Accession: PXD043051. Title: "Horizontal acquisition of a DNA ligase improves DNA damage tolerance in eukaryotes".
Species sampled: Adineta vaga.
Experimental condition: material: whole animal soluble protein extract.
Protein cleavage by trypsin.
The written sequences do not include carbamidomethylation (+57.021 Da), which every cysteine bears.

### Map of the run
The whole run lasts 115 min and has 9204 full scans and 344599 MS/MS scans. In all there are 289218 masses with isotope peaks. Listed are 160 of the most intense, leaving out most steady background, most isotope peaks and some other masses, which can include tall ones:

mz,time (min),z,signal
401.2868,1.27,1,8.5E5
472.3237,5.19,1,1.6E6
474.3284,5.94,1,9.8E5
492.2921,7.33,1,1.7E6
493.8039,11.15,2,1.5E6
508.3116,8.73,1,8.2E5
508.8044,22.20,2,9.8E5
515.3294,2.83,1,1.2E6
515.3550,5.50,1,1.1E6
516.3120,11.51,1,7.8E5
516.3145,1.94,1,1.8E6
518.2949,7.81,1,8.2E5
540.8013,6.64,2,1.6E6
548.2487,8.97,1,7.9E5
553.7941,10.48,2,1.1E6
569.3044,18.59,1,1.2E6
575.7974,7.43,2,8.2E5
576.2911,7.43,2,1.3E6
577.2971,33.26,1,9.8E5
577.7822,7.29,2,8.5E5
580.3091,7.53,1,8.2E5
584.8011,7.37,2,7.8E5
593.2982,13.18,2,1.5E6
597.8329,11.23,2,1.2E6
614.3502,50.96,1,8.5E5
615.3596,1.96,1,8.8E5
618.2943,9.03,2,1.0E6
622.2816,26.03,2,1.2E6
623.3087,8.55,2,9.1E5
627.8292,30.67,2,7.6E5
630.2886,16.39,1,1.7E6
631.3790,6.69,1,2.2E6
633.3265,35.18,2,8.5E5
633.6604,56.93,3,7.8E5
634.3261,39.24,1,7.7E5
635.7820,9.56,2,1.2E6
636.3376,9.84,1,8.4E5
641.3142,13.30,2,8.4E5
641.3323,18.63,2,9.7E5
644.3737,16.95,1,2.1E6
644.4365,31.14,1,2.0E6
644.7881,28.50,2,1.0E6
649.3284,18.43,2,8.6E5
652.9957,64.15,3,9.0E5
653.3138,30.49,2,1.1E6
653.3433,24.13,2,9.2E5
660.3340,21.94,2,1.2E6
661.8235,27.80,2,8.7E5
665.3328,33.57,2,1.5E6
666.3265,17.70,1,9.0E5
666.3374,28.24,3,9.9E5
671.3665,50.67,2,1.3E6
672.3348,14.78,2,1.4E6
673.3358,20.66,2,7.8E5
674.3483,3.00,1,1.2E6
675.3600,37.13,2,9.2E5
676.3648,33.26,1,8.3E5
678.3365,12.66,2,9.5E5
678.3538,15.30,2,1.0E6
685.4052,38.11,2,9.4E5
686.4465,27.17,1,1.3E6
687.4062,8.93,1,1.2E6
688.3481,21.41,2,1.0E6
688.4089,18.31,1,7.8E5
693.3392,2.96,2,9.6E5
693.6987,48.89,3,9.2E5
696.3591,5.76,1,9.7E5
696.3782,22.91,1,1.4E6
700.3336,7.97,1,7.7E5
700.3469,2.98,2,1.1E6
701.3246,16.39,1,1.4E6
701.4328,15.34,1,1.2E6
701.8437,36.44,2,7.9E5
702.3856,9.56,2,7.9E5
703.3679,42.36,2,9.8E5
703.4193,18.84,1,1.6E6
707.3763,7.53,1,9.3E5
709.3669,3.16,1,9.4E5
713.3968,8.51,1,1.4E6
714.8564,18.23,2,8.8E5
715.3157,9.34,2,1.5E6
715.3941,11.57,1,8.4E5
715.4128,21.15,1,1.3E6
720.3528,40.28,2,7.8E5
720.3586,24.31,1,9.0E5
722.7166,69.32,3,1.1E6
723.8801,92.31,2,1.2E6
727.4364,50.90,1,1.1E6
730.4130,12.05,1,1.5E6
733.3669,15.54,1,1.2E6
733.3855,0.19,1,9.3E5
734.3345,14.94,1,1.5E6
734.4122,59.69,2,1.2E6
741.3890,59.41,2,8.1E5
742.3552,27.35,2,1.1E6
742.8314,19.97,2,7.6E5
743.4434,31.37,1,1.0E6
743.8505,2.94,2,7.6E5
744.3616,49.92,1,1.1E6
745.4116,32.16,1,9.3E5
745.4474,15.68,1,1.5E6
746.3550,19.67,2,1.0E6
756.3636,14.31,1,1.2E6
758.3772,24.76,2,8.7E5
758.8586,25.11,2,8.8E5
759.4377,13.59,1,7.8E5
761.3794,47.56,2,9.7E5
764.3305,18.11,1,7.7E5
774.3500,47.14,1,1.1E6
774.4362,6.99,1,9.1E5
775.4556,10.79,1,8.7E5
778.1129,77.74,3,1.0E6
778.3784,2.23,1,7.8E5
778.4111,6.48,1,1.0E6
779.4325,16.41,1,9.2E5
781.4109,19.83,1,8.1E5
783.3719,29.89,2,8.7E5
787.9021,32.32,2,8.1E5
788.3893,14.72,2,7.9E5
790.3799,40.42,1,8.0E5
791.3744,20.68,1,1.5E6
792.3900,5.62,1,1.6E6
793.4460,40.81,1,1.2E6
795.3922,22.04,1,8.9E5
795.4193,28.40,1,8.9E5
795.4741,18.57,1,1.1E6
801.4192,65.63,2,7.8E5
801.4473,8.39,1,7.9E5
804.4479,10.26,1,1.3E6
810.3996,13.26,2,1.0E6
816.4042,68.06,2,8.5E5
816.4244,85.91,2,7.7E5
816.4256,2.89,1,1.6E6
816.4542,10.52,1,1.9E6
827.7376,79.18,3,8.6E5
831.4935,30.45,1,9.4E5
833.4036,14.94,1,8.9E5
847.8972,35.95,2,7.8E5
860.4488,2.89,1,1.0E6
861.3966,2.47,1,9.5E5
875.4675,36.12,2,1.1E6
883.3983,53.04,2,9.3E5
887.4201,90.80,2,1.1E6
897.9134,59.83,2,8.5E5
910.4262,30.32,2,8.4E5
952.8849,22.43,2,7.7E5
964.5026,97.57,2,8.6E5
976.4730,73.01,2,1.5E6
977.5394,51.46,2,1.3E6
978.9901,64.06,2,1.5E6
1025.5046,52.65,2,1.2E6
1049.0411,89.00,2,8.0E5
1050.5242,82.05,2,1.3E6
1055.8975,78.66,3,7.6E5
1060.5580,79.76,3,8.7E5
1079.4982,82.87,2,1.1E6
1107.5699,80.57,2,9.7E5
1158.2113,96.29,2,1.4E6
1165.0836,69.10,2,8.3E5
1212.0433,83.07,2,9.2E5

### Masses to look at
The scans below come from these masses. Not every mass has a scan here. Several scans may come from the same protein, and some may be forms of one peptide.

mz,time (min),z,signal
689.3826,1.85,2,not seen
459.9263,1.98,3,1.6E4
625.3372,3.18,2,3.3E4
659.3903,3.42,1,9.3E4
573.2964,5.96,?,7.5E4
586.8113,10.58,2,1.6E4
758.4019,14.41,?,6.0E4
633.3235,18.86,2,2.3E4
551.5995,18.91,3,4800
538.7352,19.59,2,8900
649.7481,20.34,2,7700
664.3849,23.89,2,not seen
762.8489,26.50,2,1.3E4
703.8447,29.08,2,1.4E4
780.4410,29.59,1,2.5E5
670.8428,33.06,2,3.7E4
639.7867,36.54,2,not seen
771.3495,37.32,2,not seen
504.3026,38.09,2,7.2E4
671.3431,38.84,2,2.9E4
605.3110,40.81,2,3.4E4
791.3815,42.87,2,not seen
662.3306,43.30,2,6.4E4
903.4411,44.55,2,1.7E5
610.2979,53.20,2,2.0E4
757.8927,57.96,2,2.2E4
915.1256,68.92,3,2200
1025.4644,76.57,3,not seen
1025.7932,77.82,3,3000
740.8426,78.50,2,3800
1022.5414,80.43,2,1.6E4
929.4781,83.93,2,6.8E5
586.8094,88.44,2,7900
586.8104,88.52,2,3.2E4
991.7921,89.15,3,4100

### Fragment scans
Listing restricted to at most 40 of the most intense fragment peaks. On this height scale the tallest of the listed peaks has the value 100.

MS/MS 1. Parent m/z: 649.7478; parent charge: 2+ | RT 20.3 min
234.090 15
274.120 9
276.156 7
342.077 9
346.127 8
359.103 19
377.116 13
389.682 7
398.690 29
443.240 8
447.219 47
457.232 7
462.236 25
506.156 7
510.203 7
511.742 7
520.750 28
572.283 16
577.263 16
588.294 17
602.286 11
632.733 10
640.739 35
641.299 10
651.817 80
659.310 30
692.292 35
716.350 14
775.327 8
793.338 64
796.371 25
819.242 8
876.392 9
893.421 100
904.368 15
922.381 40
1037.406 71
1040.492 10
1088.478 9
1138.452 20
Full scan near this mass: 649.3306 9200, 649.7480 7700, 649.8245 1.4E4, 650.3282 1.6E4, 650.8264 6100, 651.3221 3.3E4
Peptide candidates: {"CTDETDDWEK": "confident, 99%"}
Identified fragments:
m/z 234.09: a2
m/z 276.16: y2
m/z 346.13: int(TDE)
m/z 359.10: b3-H2O
m/z 377.12: b3
m/z 462.24: y3
m/z 506.16: b4
m/z 510.20: y8-H2O++
m/z 577.26: y4
m/z 640.74: p-H2O++
m/z 692.29: y5
m/z 775.33: y6-H2O
m/z 793.34: y6
m/z 819.24: b7-H2O
m/z 904.37: y7-H2O
m/z 922.38: y7
m/z 1037.41: y8
m/z 1138.45: y9

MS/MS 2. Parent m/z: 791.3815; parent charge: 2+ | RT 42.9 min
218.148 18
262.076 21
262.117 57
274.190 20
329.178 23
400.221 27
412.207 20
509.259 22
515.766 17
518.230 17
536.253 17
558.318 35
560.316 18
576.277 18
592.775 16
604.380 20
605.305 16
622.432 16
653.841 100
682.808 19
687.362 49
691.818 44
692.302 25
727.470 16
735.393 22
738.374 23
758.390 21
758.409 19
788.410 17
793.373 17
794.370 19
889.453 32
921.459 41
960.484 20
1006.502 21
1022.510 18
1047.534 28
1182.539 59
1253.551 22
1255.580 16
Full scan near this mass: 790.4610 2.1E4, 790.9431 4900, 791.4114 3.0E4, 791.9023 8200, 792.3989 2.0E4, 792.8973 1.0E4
Peptide candidates: {"SLQACTYGE[+14.0157]FHVR": "probable, 85%"}
Identified fragments:
m/z 274.19: y2
m/z 329.18: b3
m/z 400.22: b4
m/z 558.32: y4
m/z 682.81: y11-NH3++
m/z 758.39: y6
m/z 921.46: y7
m/z 1022.51: y8
m/z 1182.54: y9

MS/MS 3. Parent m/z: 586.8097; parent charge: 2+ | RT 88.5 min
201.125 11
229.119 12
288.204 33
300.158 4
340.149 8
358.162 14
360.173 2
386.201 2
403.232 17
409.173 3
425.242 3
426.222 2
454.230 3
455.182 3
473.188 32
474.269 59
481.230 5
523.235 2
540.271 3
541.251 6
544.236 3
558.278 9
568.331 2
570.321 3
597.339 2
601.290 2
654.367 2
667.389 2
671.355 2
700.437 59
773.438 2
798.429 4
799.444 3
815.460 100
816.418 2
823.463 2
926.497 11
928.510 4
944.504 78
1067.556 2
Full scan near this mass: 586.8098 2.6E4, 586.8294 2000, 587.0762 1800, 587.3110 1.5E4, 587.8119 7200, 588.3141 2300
Peptide candidates: {"DLEDLLADIR": "likely, 65%", "DLEDLIADIR": "unlikely, 35%"}
I/L variants: identical fragment masses.
Identified fragments for the leading candidate:
m/z 201.13: a2
m/z 229.12: b2
m/z 288.20: y2
m/z 300.16: int(LAD)
m/z 340.15: b3-H2O
m/z 358.16: b3
m/z 386.20: y3-NH3
m/z 403.23: y3
m/z 455.18: b4-H2O
m/z 473.19: b4
m/z 474.27: y4
m/z 570.32: y5-NH3
m/z 700.44: y6
m/z 798.43: y7-NH3
m/z 815.46: y7
m/z 926.50: y8-H2O
m/z 944.50: y8

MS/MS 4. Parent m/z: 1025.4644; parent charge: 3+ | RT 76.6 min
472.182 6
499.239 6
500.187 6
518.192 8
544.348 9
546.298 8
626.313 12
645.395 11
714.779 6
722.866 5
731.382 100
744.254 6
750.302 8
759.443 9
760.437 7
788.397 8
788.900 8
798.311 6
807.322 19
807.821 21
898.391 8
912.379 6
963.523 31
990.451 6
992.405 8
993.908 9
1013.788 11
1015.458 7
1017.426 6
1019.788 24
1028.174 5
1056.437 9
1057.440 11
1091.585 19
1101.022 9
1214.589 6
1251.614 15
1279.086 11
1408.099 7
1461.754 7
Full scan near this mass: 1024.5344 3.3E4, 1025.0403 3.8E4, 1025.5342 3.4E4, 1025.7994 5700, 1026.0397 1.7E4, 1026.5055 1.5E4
Peptide candidates: {"ECDIEELAAHCNANPVCQGFNTNGLLK": "probable, 90%"}
Identified fragments:
m/z 500.19: b4-H2O
m/z 518.19: b4
m/z 544.35: y5
m/z 546.30: y10++
m/z 626.31: y11++
m/z 645.40: y6
m/z 759.44: y7
m/z 912.38: b16++
m/z 963.52: y9
m/z 992.41: b17++
m/z 1019.79: p-NH3+++
m/z 1056.44: b18++
m/z 1091.59: y10
m/z 1214.59: y22++
m/z 1251.61: y11
m/z 1279.09: y23++
m/z 1408.10: b25++

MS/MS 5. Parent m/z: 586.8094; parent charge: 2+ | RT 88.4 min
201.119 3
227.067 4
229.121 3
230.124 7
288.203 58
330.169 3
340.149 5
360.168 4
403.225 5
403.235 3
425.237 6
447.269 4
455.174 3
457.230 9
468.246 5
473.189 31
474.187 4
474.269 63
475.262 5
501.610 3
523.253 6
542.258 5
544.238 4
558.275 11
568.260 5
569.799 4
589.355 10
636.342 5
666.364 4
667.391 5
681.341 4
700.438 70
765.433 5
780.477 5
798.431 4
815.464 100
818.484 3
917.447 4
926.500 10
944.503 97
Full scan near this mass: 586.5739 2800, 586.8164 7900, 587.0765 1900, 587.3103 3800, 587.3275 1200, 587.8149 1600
Peptide candidates: {"DLEDLLADIR": "likely, 65%", "DLEDLIADIR": "unlikely, 35%"}
I/L variants: identical fragment masses.
Identified fragments for the leading candidate:
m/z 229.12: b2
m/z 288.20: y2
m/z 330.17: a3
m/z 340.15: b3-H2O
m/z 403.23: y3
m/z 455.17: b4-H2O
m/z 473.19: b4
m/z 474.27: y4
m/z 568.26: b5-H2O
m/z 681.34: b6-H2O
m/z 700.44: y6
m/z 798.43: y7-NH3
m/z 815.46: y7
m/z 926.50: y8-H2O
m/z 944.50: y8

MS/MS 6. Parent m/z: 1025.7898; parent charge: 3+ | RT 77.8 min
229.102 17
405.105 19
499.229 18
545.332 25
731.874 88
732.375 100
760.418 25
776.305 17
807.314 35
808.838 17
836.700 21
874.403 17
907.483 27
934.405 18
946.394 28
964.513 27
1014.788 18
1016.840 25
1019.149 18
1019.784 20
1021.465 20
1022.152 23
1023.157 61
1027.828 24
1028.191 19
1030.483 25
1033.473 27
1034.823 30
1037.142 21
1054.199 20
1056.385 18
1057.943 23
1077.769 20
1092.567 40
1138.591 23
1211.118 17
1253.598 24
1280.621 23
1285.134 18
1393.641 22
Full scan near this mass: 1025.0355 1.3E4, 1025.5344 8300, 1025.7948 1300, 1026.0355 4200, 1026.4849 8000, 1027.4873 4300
Relative to scan 4, this peptide measures about 0.98 Da heavier. Moved by the same mass: that scan's y5 to 545.33, y7 to 760.42, y9 to 964.51, y10 to 1092.57.
Peptide candidates: {"ECDIEELAAHCNANPVCQGFNTN[+0.9840]GLLK": "likely, 75%"}
Identified fragments:
m/z 405.11: b3
m/z 545.33: y5
m/z 760.42: y7
m/z 907.48: y8
m/z 964.51: y9
m/z 1019.78: p-H2O+++
m/z 1092.57: y10
m/z 1393.64: y25++

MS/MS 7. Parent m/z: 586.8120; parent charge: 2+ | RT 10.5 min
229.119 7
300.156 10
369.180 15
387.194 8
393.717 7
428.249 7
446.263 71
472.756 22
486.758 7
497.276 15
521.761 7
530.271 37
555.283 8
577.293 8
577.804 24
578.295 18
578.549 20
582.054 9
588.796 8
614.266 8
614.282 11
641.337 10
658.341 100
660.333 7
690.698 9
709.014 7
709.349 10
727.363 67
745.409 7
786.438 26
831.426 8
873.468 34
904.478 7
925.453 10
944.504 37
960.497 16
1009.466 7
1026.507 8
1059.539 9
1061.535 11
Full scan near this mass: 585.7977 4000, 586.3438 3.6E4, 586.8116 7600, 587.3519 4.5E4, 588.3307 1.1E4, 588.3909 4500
Peptide candidates: {"LDASKPDPTTK": "confident, 99%"}
Identified fragments:
m/z 229.12: b2
m/z 300.16: b3
m/z 369.18: b4-H2O
m/z 387.19: b4
m/z 393.72: y7++
m/z 428.25: y4-H2O
m/z 446.26: y4
m/z 472.76: y9++
m/z 497.28: b5-H2O
m/z 521.76: y10-NH3++
m/z 530.27: y10++
m/z 577.80: p-H2O++
m/z 578.30: p-NH3++
m/z 658.34: y6
m/z 709.35: b7-H2O
m/z 727.36: b7
m/z 786.44: y7
m/z 873.47: y8
m/z 925.45: b9
m/z 944.50: y9
m/z 1026.51: b10
m/z 1059.54: y10

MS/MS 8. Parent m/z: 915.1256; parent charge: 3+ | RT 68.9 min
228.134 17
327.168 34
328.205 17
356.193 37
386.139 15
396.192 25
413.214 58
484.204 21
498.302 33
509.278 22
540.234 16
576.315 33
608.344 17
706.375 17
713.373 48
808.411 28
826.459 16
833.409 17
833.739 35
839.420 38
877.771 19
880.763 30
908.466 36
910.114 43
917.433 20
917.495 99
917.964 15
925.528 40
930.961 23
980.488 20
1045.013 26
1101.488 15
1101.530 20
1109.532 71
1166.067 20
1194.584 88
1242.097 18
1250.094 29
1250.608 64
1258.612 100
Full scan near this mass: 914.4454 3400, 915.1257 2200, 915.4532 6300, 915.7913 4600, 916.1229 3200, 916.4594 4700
Peptide candidates: {"NIQGIEEVNMFKDNGEVIHFANPK": "confident, 99%"}
Identified fragments:
m/z 228.13: b2
m/z 356.19: b3
m/z 396.19: b4-NH3
m/z 413.21: b4
m/z 509.28: b5-NH3
m/z 576.32: y5
m/z 713.37: y6
m/z 808.41: y14++
m/z 826.46: y7
m/z 925.53: y8
m/z 930.96: y16++
m/z 980.49: y17++
m/z 1045.01: y18++
m/z 1109.53: y19++
m/z 1166.07: y20++
m/z 1194.58: y21++
m/z 1242.10: b22-NH3++
m/z 1250.09: y22-NH3++
m/z 1250.61: b22++
m/z 1258.61: y22++

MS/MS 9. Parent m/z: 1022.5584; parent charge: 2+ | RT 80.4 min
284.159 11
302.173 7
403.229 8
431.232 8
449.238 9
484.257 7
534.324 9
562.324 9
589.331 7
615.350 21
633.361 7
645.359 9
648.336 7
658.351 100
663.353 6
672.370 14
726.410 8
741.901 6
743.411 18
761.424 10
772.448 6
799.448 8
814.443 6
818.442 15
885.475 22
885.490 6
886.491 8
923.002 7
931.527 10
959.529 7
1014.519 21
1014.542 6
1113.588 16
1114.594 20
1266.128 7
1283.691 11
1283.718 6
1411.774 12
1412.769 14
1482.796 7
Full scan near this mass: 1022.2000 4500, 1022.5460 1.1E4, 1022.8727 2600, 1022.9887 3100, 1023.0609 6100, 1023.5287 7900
Peptide candidates: {"TVTFIAGAGIVENIPSGIER": "confident, 99%"}
Identified fragments:
m/z 284.16: b3-H2O
m/z 302.17: b3
m/z 431.23: b4-H2O
m/z 449.24: b4
m/z 562.32: b5
m/z 615.35: b6-H2O
m/z 633.36: b6
m/z 658.35: y6
m/z 672.37: b7-H2O
m/z 741.90: y15++
m/z 743.41: b8-H2O
m/z 761.42: b8
m/z 818.44: b9
m/z 885.48: y8
m/z 931.53: b10
m/z 1014.52: y9
m/z 1113.59: y10
m/z 1114.59: y10 iso1
m/z 1283.69: y12
m/z 1411.77: y14
m/z 1412.77: y14 iso1
m/z 1482.80: y15

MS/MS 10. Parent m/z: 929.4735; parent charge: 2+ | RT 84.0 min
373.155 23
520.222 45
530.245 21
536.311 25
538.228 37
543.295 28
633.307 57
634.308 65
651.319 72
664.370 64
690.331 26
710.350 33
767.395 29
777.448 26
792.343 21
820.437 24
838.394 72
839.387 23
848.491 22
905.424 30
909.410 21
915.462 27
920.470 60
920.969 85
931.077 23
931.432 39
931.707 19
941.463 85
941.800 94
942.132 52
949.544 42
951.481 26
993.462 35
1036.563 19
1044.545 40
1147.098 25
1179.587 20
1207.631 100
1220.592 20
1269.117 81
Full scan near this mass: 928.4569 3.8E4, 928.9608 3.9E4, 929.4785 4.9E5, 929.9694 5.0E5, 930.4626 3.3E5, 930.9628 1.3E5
Peptide candidates: none found

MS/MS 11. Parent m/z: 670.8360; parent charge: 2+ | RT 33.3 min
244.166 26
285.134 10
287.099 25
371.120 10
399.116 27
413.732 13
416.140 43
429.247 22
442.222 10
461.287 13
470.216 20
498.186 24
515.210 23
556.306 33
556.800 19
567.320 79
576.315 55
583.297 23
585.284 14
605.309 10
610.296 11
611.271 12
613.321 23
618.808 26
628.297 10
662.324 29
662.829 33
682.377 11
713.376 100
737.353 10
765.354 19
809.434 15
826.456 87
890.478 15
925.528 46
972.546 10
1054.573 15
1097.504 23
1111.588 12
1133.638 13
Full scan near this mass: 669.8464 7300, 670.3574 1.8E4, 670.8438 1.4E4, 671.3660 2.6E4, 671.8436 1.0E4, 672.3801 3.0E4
Relative to scan 8, this peptide measures about 1402.70 Da lighter. The peaks in common include scan 8's y5, y6, y7 and y8.
Peptide candidates: {"DNGEVIHFANPK": "confident, 99%"}
Identified fragments:
m/z 244.17: y2
m/z 285.13: int(HF)
m/z 287.10: b3
m/z 399.12: b4-NH3
m/z 413.73: y7++
m/z 416.14: b4
m/z 429.25: y4
m/z 470.22: int(HFAN)
m/z 498.19: b5-NH3
m/z 515.21: b5
m/z 576.32: y5
m/z 611.27: b6-NH3
m/z 613.32: y11++
m/z 628.30: b6
m/z 662.32: p-NH3++
m/z 662.83: p-NH3++ iso1
m/z 713.38: y6
m/z 765.35: b7
m/z 809.43: y7-NH3
m/z 826.46: y7
m/z 925.53: y8
m/z 1054.57: y9
m/z 1097.50: b10
m/z 1111.59: y10

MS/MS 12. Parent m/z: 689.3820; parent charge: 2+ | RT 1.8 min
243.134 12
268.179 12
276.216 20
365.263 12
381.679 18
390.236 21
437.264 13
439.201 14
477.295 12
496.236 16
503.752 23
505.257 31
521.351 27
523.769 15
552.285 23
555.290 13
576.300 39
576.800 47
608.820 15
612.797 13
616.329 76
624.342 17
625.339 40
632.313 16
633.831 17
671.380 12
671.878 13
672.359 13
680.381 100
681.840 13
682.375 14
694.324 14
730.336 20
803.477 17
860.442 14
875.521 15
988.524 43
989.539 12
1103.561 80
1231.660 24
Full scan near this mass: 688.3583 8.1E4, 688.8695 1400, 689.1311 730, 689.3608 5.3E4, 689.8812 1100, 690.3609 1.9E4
Peptide candidates: {"IIHRPANADDKK": "probable, 90%"}
Identified fragments:
m/z 390.24: y3
m/z 505.26: y4
m/z 552.29: b10++
m/z 576.30: y5
m/z 616.33: b11++
m/z 680.38: p-H2O++
m/z 1103.56: b10
m/z 1231.66: b11

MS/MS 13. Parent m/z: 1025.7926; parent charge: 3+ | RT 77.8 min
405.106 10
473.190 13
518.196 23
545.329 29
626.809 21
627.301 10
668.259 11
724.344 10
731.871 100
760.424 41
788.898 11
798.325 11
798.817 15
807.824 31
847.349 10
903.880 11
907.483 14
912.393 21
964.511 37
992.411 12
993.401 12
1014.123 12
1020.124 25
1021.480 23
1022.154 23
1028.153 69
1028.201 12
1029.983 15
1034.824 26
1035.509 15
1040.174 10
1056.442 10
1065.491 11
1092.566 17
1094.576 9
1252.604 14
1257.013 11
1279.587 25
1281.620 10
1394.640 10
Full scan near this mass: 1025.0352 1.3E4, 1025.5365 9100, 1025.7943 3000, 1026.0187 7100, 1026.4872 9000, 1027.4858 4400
Compared with scan 4, the neutral mass is about 0.98 Da heavier. The peaks in common include scan 4's b4, b16++, b17++ and b18++. Moved by the same mass: that scan's y5 to 545.33, y7 to 760.42, y9 to 964.51, y10 to 1092.57, y11 to 1252.60.
Peptide candidates: {"ECDIEELAAHCNANPVCQGFNTN[+0.9840]GLLK": "likely, 80%"}
Identified fragments:
m/z 405.11: b3
m/z 518.20: b4
m/z 545.33: y5
m/z 626.81: y11++
m/z 760.42: y7
m/z 903.88: b16-NH3++
m/z 907.48: y8
m/z 912.39: b16++
m/z 964.51: y9
m/z 992.41: b17++
m/z 1020.12: p-NH3+++
m/z 1056.44: b18++
m/z 1092.57: y10
m/z 1252.60: y11
m/z 1257.01: b22-H2O++
m/z 1279.59: y23++

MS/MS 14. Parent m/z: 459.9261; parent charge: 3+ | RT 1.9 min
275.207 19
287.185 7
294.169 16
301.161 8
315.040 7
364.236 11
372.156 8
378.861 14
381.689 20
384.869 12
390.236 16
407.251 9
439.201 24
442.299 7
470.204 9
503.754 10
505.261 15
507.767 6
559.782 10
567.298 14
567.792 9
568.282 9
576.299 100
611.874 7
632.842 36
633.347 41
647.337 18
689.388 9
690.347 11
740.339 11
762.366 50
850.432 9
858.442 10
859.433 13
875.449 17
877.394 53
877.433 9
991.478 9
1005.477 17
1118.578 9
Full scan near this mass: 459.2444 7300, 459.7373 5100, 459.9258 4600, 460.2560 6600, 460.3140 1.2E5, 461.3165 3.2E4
The same neutral mass as scan 12, at another charge and at about the same time. Recurring here: that scan's y3, y4 and y5.
Peptide candidates: {"IIHRPANADDKK": "confident, 99%"}
Identified fragments:
m/z 275.21: y2
m/z 364.24: b3
m/z 390.24: y3
m/z 407.25: int(IHR)
m/z 505.26: y4
m/z 507.77: y9++
m/z 567.30: y10-H2O++
m/z 567.79: y10-NH3++
m/z 576.30: y5
m/z 632.84: y11++
m/z 633.35: y11++ iso1
m/z 689.39: p++
m/z 690.35: y6
m/z 858.44: y8

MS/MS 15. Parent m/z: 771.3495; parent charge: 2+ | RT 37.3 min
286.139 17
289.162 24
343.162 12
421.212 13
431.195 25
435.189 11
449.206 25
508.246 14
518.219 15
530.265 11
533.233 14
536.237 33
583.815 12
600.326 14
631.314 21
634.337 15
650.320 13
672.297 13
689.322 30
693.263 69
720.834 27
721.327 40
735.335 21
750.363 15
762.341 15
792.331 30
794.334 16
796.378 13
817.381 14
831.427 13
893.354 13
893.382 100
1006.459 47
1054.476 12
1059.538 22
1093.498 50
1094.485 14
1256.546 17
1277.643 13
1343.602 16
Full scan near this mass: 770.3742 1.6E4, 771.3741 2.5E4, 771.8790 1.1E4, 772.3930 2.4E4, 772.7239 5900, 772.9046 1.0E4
Peptide candidates: {"TPSYSLTVCEDNR": "confident, 99%"}
Identified fragments:
m/z 286.14: b3
m/z 289.16: y2
m/z 431.20: b4-H2O
m/z 435.19: int(PSYS)
m/z 449.21: b4
m/z 518.22: b5-H2O
m/z 533.23: y4
m/z 536.24: b5
m/z 631.31: b6-H2O
m/z 672.30: y11++
m/z 693.26: y5
m/z 720.83: y12++
m/z 750.36: b7
m/z 762.34: p-H2O++
m/z 792.33: y6
m/z 831.43: b8-H2O
m/z 893.38: y7
m/z 1006.46: y8
m/z 1093.50: y9
m/z 1256.55: y10
m/z 1343.60: y11

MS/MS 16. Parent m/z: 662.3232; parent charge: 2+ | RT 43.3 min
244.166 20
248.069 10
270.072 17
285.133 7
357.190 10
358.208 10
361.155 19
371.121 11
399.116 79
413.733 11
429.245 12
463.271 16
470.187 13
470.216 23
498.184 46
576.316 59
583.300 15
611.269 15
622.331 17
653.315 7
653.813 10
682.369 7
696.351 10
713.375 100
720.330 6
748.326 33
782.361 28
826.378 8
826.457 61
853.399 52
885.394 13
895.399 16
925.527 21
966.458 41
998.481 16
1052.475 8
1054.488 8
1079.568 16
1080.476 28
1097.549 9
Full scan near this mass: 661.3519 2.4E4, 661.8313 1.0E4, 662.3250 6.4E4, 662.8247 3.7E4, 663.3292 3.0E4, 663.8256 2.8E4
Compared with scan 11, the neutral mass is about 17.03 Da lighter. Recurring here: scan 11's y2, y4, y5, y6, y7, y7++ and y8. Moved by the same mass: that scan's b3 to 270.07, b4 to 399.12, b5 to 498.18, b6 to 611.27, b7 to 748.33.
Peptide candidates: {"DN[-17.0265]GEVIHFANPK": "likely, 70%"}
Identified fragments:
m/z 244.17: y2
m/z 270.07: b3
m/z 285.13: int(HF)
m/z 357.19: y6++
m/z 358.21: y3
m/z 371.12: a4
m/z 399.12: b4
m/z 413.73: y7++
m/z 429.25: y4
m/z 463.27: y8++
m/z 470.19: a5
m/z 470.22: int(HFAN)
m/z 498.18: b5
m/z 576.32: y5
m/z 611.27: b6
m/z 653.32: p-H2O++
m/z 653.81: p-NH3++
m/z 696.35: y6-NH3
m/z 713.38: y6
m/z 720.33: a7
m/z 748.33: b7
m/z 826.46: y7
m/z 895.40: b8
m/z 925.53: y8
m/z 1052.48: a10
m/z 1080.48: b10

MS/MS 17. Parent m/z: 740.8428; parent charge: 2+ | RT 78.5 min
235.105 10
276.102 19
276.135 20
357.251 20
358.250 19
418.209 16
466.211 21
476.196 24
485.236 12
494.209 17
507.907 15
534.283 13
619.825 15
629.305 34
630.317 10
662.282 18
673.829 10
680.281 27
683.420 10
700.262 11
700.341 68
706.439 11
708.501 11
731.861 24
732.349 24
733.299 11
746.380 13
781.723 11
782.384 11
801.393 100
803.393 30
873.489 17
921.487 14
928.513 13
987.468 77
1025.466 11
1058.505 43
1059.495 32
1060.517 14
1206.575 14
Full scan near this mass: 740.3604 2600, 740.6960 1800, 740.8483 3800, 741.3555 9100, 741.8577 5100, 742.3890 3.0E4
Peptide candidates: {"GAM[+15.9949]FAWTASYFGR": "confident, 99%"}
Identified fragments:
m/z 276.10: b3
m/z 466.21: a5
m/z 476.20: b5-H2O
m/z 485.24: y8-H2O++
m/z 494.21: b5
m/z 629.31: y5
m/z 662.28: b6-H2O
m/z 680.28: b6
m/z 700.34: y6
m/z 801.39: y7
m/z 987.47: y8
m/z 1058.51: y9

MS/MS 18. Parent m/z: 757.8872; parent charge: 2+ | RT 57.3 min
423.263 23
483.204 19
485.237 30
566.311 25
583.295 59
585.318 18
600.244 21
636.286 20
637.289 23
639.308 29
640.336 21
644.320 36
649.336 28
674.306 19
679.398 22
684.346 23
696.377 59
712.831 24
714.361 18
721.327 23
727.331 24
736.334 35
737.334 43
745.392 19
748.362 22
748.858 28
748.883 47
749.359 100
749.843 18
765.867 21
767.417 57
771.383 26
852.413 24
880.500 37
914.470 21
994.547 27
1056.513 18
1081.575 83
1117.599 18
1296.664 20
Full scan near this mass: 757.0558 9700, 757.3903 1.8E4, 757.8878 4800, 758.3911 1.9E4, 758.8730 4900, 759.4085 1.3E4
Peptide candidates: {"FASQSNLALCYLK": "confident, 99%"}
Identified fragments:
m/z 423.26: y3
m/z 583.30: y4
m/z 684.35: y12++
m/z 696.38: y5
m/z 748.36: b7
m/z 748.88: p-H2O++
m/z 767.42: y6
m/z 880.50: y7
m/z 914.47: b9-H2O
m/z 994.55: y8
m/z 1081.58: y9
m/z 1296.66: y11

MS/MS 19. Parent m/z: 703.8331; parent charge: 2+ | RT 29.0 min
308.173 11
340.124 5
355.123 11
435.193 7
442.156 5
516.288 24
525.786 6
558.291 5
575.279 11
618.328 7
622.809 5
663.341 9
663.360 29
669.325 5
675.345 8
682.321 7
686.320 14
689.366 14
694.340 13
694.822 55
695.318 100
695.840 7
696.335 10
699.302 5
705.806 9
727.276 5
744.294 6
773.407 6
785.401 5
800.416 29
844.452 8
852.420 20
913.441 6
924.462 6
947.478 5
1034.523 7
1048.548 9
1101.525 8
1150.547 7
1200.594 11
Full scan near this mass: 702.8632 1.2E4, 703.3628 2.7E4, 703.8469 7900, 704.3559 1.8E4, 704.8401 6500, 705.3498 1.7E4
Peptide candidates: {"QEDSFHFNQVR": "probable, 95%"}
Identified fragments:
m/z 355.12: b3-H2O
m/z 442.16: b4-H2O
m/z 516.29: y4
m/z 575.28: y9++
m/z 663.36: y5
m/z 694.82: p-H2O++
m/z 695.32: p-NH3++
m/z 727.28: b6-NH3
m/z 744.29: b6
m/z 800.42: y6
m/z 947.48: y7
m/z 1034.52: y8

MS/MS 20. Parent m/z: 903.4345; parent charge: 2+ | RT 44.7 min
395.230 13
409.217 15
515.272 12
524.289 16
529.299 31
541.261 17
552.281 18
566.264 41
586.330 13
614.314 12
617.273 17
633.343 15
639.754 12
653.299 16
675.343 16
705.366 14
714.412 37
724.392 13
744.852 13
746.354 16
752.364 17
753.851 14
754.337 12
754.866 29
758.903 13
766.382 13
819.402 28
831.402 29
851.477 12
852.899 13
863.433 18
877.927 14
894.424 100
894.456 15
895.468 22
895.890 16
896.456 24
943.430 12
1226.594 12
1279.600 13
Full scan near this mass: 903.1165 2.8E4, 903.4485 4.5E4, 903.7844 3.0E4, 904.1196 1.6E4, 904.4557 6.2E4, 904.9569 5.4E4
Peptide candidates: unknown

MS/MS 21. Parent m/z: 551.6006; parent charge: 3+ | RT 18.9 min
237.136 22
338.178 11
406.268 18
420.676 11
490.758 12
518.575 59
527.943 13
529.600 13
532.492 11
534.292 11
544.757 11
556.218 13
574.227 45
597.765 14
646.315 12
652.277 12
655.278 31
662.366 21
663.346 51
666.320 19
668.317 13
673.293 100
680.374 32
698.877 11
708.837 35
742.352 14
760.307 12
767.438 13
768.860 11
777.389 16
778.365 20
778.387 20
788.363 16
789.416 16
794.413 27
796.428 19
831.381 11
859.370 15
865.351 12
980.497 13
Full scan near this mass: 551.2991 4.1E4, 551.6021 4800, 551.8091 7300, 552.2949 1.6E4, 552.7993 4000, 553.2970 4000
Peptide candidates: {"VHTGYDWNQYNKK": "probable, 90%"}
Identified fragments:
m/z 237.14: b2
m/z 338.18: b3
m/z 490.76: y7++
m/z 518.58: y12+++
m/z 655.28: b6-H2O
m/z 663.35: y5-NH3
m/z 673.29: b6
m/z 680.37: y5
m/z 708.84: y11++
m/z 768.86: y12-NH3++
m/z 777.39: y6-NH3
m/z 794.41: y6
m/z 831.38: a7
m/z 859.37: b7
m/z 980.50: y7

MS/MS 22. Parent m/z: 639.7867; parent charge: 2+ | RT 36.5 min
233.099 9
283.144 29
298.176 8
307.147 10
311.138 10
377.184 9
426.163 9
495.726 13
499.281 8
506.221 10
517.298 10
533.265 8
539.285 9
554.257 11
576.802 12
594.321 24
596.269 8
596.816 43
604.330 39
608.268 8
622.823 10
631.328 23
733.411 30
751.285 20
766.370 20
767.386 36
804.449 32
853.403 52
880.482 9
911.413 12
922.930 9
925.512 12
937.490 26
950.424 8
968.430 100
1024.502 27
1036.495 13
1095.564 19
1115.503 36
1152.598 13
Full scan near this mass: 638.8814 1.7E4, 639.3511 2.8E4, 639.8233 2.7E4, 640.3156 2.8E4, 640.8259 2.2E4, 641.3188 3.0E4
Peptide candidates: {"YFDSGDYNVAK": "confident, 99%"}
Identified fragments:
m/z 283.14: a2
m/z 311.14: b2
m/z 377.18: int(YNV)
m/z 426.16: b3
m/z 594.32: y5
m/z 766.37: y7
m/z 853.40: y8
m/z 950.42: y9-H2O
m/z 968.43: y9
m/z 1115.50: y10
Probably co-isolated: SPGTGLYSQLEK, charge 2, m/z 640.33; its peaks: y4 517.30, y5 604.33, y6 767.39, y8 937.49, y10 1095.56

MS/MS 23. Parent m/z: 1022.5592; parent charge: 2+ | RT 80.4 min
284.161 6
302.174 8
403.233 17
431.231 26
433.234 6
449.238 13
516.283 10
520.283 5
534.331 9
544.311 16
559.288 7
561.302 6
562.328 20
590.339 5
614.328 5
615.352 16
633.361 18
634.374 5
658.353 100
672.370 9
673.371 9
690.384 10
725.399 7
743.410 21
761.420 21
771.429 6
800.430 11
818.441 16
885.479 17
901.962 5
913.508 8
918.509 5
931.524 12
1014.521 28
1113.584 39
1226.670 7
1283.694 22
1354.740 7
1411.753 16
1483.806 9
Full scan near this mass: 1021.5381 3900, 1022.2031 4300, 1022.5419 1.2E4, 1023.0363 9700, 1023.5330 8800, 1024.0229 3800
The same precursor as scan 9 and at about the same time. The peaks in common include scan 9's b9, b10, y6, y8, y9, y10, y12 and y14.
Peptide candidates: {"TVTFIAGAGIVENIPSGIER": "confident, 99%"}
Identified fragments:
m/z 284.16: b3-H2O
m/z 302.17: b3
m/z 431.23: b4-H2O
m/z 449.24: b4
m/z 534.33: a5
m/z 544.31: b5-H2O
m/z 561.30: y5
m/z 562.33: b5
m/z 615.35: b6-H2O
m/z 633.36: b6
m/z 658.35: y6
m/z 672.37: b7-H2O
m/z 690.38: b7
m/z 743.41: b8-H2O
m/z 761.42: b8
m/z 771.43: y7
m/z 800.43: b9-H2O
m/z 818.44: b9
m/z 885.48: y8
m/z 913.51: b10-H2O
m/z 931.52: b10
m/z 1014.52: y9
m/z 1113.58: y10
m/z 1226.67: y11
m/z 1283.69: y12
m/z 1354.74: y13
m/z 1411.75: y14
m/z 1483.81: b15

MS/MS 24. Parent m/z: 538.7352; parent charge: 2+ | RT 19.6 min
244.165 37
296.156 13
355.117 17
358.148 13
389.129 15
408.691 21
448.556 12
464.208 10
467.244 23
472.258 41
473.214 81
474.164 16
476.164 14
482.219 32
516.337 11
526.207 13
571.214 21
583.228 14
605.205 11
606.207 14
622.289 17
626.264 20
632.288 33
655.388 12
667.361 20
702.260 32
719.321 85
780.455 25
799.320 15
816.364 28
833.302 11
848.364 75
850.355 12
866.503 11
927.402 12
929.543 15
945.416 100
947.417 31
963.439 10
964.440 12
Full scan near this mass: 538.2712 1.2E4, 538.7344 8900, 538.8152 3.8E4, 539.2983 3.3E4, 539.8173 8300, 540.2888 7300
Peptide candidates: {"MPESCPMPK": "confident, 99%"}
Identified fragments:
m/z 244.17: y2
m/z 389.13: int(CPM)
m/z 464.21: y8-H2O++
m/z 472.26: y4
m/z 473.21: y8++
m/z 474.16: int(PESC)
m/z 476.16: int(SCPM)
m/z 571.21: int(PESCP)
m/z 605.21: b5
m/z 632.29: y5
m/z 702.26: b6
m/z 719.32: y6
m/z 833.30: b7
m/z 848.36: y7
m/z 927.40: y8-H2O
m/z 945.42: y8

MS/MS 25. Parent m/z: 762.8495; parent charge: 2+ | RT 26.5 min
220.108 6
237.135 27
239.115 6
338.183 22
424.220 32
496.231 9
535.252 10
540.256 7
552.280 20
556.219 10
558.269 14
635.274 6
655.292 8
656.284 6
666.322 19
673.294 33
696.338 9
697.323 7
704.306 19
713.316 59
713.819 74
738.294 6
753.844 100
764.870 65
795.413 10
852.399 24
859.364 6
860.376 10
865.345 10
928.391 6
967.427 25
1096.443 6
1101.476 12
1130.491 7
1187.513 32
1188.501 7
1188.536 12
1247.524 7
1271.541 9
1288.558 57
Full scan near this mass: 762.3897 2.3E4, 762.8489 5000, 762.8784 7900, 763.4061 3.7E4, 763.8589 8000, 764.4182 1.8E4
Relative to scan 21, this peptide measures about 128.10 Da lighter. Recurring here: scan 21's b2, b3 and b6. Shifted by that mass: that scan's y5 to 552.28 (y4 here), y6 to 666.32 (y5 here), y7 to 852.40 (y6 here).
Peptide candidates: {"VHTGYDWNQYNK": "confident, 99%"}
Identified fragments:
m/z 237.14: b2
m/z 239.12: int(HT)
m/z 338.18: b3
m/z 424.22: y3
m/z 535.25: y4-NH3
m/z 540.26: b5-H2O
m/z 552.28: y4
m/z 558.27: b5
m/z 655.29: b6-H2O
m/z 666.32: y5
m/z 673.29: b6
m/z 704.31: y11-H2O++
m/z 713.32: y11++
m/z 713.82: y11++ iso1
m/z 753.84: p-H2O++
m/z 852.40: y6
m/z 967.43: y7
m/z 1101.48: b9
m/z 1130.49: y8
m/z 1187.51: y9
m/z 1247.52: b10-NH3
m/z 1271.54: y10-NH3
m/z 1288.56: y10

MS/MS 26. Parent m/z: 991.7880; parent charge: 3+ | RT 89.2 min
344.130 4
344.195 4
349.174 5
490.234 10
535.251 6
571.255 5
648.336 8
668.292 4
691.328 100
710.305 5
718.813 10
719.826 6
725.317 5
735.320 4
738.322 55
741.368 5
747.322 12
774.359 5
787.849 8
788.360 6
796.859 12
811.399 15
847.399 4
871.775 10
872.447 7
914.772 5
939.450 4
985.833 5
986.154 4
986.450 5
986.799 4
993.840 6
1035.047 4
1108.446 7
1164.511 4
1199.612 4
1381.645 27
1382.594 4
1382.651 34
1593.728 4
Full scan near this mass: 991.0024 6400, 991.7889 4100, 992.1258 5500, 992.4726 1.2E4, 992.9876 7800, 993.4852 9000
Peptide candidates: {"TMGTLTADDTDVNTGVPMDVQYLWSDK": "possible, 60%"}
Identified fragments:
m/z 344.13: int(PMD)
m/z 349.17: y3
m/z 535.25: y4
m/z 571.26: int(PMDVQ)
m/z 648.34: y5
m/z 691.33: y11++
m/z 811.40: y6
m/z 939.45: y7
m/z 1381.65: y11
m/z 1382.65: y11 iso1

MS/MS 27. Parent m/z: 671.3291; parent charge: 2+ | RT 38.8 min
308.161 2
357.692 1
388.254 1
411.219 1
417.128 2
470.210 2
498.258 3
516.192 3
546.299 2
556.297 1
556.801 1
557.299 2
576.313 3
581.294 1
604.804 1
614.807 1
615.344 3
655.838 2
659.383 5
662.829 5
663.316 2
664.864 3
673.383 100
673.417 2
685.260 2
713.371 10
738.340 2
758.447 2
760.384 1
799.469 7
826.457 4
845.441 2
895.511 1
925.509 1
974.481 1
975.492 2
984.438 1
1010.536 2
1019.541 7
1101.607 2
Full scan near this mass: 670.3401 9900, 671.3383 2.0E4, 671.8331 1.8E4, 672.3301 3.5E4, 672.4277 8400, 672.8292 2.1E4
Compared with scan 11, the neutral mass is about 0.99 Da heavier. Shared peaks include that scan's y5, y6 and y7. Shifted by that mass: that scan's b4 to 417.13, b5 to 516.19.
Peptide candidates: {"DN[+0.9840]GEVIHFANPK": "probable, 85%"}
Identified fragments:
m/z 417.13: b4
m/z 516.19: b5
m/z 556.30: y10++
m/z 556.80: y10++ iso1
m/z 557.30: y10++ iso2
m/z 576.31: y5
m/z 604.80: y11-H2O++
m/z 713.37: y6
m/z 826.46: y7
m/z 984.44: b9

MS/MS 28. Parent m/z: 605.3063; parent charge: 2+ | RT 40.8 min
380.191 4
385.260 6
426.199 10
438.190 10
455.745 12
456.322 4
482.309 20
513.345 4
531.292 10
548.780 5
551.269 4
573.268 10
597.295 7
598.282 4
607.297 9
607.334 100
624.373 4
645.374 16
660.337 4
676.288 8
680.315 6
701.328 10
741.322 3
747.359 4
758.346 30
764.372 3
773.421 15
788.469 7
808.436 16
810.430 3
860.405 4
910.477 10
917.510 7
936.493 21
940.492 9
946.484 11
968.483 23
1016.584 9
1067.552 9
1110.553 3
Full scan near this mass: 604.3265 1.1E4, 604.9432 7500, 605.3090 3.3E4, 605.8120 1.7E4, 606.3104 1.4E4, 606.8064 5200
Peptide candidates: {"LCQYYPPLR": "confident, 99%"}
Identified fragments:
m/z 385.26: y3
m/z 482.31: y4
m/z 645.37: y5
m/z 808.44: y6
m/z 936.49: y7

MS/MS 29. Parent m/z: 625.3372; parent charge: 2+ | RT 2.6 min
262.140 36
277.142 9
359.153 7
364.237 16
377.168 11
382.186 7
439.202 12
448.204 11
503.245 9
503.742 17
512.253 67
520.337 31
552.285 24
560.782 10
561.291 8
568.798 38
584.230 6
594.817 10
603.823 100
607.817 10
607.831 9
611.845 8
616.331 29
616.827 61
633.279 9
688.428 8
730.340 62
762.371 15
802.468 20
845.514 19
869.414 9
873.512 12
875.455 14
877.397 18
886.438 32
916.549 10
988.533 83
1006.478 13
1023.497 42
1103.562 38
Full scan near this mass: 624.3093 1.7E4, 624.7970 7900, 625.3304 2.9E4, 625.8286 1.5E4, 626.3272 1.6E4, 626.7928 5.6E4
Compared with scan 12, this peptide measures about 128.09 Da lighter. The peaks in common include that scan's b10 and b10++. Shifted by that mass: scan 12's y3 to 262.14 (y2 here), y4 to 377.17 (y3 here), y5 to 448.20 (y4 here).
Peptide candidates: {"IIHRPANADDK": "confident, 99%"}
Identified fragments:
m/z 262.14: y2
m/z 359.15: y3-H2O
m/z 364.24: b3
m/z 377.17: y3
m/z 448.20: y4
m/z 503.25: y9-H2O++
m/z 503.74: y9-NH3++
m/z 512.25: y9++
m/z 520.34: b4
m/z 552.29: b10++
m/z 568.80: y10++
m/z 584.23: int(PANADD)
m/z 616.33: p-H2O++
m/z 616.83: p-NH3++
m/z 633.28: y6
m/z 688.43: b6
m/z 730.34: y7
m/z 802.47: b7
m/z 845.51: a8
m/z 869.41: y8-NH3
m/z 873.51: b8
m/z 886.44: y8
m/z 988.53: b9
m/z 1006.48: y9-NH3
m/z 1023.50: y9
m/z 1103.56: b10

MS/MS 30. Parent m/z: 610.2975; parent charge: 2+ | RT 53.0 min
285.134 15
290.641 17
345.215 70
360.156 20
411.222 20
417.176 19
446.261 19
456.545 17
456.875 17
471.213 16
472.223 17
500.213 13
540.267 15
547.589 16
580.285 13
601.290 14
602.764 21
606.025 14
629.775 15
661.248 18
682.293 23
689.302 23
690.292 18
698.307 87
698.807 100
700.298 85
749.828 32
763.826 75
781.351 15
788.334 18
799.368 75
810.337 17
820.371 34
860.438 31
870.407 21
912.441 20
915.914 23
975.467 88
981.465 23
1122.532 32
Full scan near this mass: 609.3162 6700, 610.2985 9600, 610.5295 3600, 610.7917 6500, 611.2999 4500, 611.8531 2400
Peptide candidates: {"PFDGEDITPTK": "confident, 99%"}
Identified fragments:
m/z 345.22: y3
m/z 360.16: b3
m/z 417.18: b4
m/z 446.26: y4
m/z 601.29: p-H2O++
m/z 661.25: b6
m/z 860.44: y8
m/z 975.47: y9
m/z 1122.53: y10

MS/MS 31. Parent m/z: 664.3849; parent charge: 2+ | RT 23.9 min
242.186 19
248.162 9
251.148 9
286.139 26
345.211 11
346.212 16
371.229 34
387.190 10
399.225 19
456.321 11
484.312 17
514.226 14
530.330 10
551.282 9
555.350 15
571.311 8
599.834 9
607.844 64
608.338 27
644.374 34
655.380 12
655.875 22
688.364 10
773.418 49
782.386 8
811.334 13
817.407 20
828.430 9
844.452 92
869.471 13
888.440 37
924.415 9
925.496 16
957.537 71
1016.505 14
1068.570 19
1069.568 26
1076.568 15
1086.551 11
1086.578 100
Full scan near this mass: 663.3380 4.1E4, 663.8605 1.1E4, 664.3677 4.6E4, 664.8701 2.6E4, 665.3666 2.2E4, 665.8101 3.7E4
Peptide candidates: {"LKELAENAQAIK": "confident, 99%"}
Identified fragments:
m/z 242.19: b2
m/z 371.23: b3
m/z 456.32: a4
m/z 484.31: b4
m/z 530.33: y5
m/z 555.35: b5
m/z 607.84: y11++
m/z 644.37: y6
m/z 655.38: p-H2O++
m/z 655.88: p-NH3++
m/z 773.42: y7
m/z 844.45: y8
m/z 869.47: b8
m/z 957.54: y9
m/z 1068.57: b10
m/z 1086.58: y10

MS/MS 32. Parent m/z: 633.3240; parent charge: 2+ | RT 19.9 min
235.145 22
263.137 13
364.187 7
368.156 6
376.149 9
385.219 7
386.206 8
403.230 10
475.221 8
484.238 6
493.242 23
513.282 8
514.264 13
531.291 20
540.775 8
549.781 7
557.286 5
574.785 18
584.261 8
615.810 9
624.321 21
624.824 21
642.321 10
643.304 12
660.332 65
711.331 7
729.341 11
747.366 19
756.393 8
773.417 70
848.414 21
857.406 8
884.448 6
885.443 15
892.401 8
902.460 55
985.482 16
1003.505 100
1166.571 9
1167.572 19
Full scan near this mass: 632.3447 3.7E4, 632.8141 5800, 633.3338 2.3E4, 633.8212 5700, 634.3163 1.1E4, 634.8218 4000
Peptide candidates: {"VYTELEQQQK": "confident, 99%"}
Identified fragments:
m/z 235.15: a2
m/z 263.14: b2
m/z 364.19: b3
m/z 385.22: y3-H2O
m/z 386.21: y3-NH3
m/z 403.23: y3
m/z 475.22: b4-H2O
m/z 513.28: y4-H2O
m/z 514.26: y4-NH3
m/z 531.29: y4
m/z 574.79: y9-H2O++
m/z 624.32: p-H2O++
m/z 624.82: p-H2O++ iso1
m/z 642.32: y5-H2O
m/z 643.30: y5-NH3
m/z 660.33: y5
m/z 756.39: y6-NH3
m/z 773.42: y6
m/z 884.45: y7-H2O
m/z 902.46: y7
m/z 1003.51: y8
m/z 1166.57: y9

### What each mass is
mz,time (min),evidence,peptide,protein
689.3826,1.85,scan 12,IIHRPANADDKK,Transcription factor BTF3 (A0A815FZ86)
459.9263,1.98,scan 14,IIHRPANADDKK,Transcription factor BTF3 (A0A815FZ86)
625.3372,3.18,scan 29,IIHRPANADDK,Transcription factor BTF3 (A0A815FZ86)
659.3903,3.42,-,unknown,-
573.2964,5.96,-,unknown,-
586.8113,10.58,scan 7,LDASKPDPTTK,non-specific serine/threonine protein kinase (A0A815RCX1)
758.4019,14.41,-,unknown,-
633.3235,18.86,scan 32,VYTELEQQQK,Splicing factor Cactin (A0A815LGA6)
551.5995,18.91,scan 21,VHTGYDWNQYNKK,Splicing factor Cactin (A0A815LGA6)
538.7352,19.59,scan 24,MPESCPMPK,Splicing factor Cactin (A0A815LGA6)
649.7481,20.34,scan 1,CTDETDDWEK,Splicing factor Cactin (A0A815LGA6)
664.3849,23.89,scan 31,LKELAENAQAIK,a variant or close relative of Transcription factor BTF3 (A0A815FZ86)
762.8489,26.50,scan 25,VHTGYDWNQYNK,Splicing factor Cactin (A0A815LGA6)
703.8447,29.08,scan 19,QEDSFHFNQVR,Splicing factor Cactin (A0A815LGA6)
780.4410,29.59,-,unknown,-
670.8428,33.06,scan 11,DNGEVIHFANPK,Transcription factor BTF3 (A0A815FZ86)
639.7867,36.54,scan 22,YFDSGDYNVAK,non-specific serine/threonine protein kinase (A0A815RCX1)
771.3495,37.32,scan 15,TPSYSLTVCEDNR,Splicing factor Cactin (A0A815LGA6)
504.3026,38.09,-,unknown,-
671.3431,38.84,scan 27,DN[+0.9840]GEVIHFANPK,Transcription factor BTF3 (A0A815FZ86)
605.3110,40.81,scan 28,LCQYYPPLR,Splicing factor Cactin (A0A815LGA6)
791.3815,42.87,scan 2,SLQACTYGE[+14.0157]FHVR,Glycoside hydrolase family 65 central catalytic domain-containing protein (A0A815FVL1)
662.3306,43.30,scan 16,DN[-17.0265]GEVIHFANPK (uncertain),"Transcription factor BTF3 (A0A815FZ86), if the peptide is right"
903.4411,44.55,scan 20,unknown,-
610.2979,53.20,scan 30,PFDGEDITPTK,peptidylprolyl isomerase (A0A814VQL3)
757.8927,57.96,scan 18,FASQSNLALCYLK,peptidylprolyl isomerase (A0A814VQL3)
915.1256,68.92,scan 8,NIQGIEEVNMFKDNGEVIHFANPK,Transcription factor BTF3 (A0A815FZ86)
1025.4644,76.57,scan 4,ECDIEELAAHCNANPVCQGFNTNGLLK,Glycoside hydrolase family 65 central catalytic domain-containing protein (A0A815FVL1)
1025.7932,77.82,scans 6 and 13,ECDIEELAAHCNANPVCQGFNTN[+0.9840]GLLK (uncertain),"Glycoside hydrolase family 65 central catalytic domain-containing protein (A0A815FVL1), if the peptide is right"
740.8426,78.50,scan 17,GAM[+15.9949]FAWTASYFGR,Glycoside hydrolase family 65 central catalytic domain-containing protein (A0A815FVL1)
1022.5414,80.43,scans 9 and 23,TVTFIAGAGIVENIPSGIER,peptidylprolyl isomerase (A0A814VQL3)
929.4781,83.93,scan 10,unknown,-
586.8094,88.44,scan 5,DLEDLLADIR (I or L uncertain),Splicing factor Cactin (A0A815LGA6)
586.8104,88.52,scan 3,DLEDLLADIR (I or L uncertain),Splicing factor Cactin (A0A815LGA6)
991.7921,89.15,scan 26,TMGTLTADDTDVNTGVPMDVQYLWSDK (uncertain),"Splicing factor Cactin (A0A815LGA6), if the peptide is right"

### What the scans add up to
- Scans 1, 3, 5, 15, 19, 21, 24, 25, 28 and 32: 9 peptides of Splicing factor Cactin (EDS130_LOCUS36492, A0A815LGA6, Adineta ricciae). These scans cover residues 210-220, 267-286, 484-493, 559-571, 601-613, 715-723 and 747-755 of its 794 residues. Scan 26 may belong here too.
- Scans 2, 4 and 17: 3 peptides of Glycoside hydrolase family 65 central catalytic domain-containing protein (EDS130_LOCUS3187, A0A815FVL1, Adineta ricciae). These scans cover residues 23-49, 460-472 and 693-705 of its 833 residues. Scans 6 and 13 may belong here too.
- Scans 7 and 22: 2 peptides of non-specific serine/threonine protein kinase (EDS130_LOCUS41081, A0A815RCX1, Adineta ricciae). These scans cover residues 50-60 and 65-75 of its 365 residues.
- Scans 8, 11, 12, 14, 27, 29 and 31: 5 peptides of Transcription factor BTF3 (BJG266_LOCUS11865, A0A815FZ86, Adineta steineri) or of its close relatives. Scan 16 may belong here too.
- Scans 9, 18, 23 and 30: 3 peptides of peptidylprolyl isomerase (EDS130_LOCUS24991, A0A814VQL3, Adineta ricciae). These scans cover residues 10-20, 196-215 and 326-338 of its 428 residues.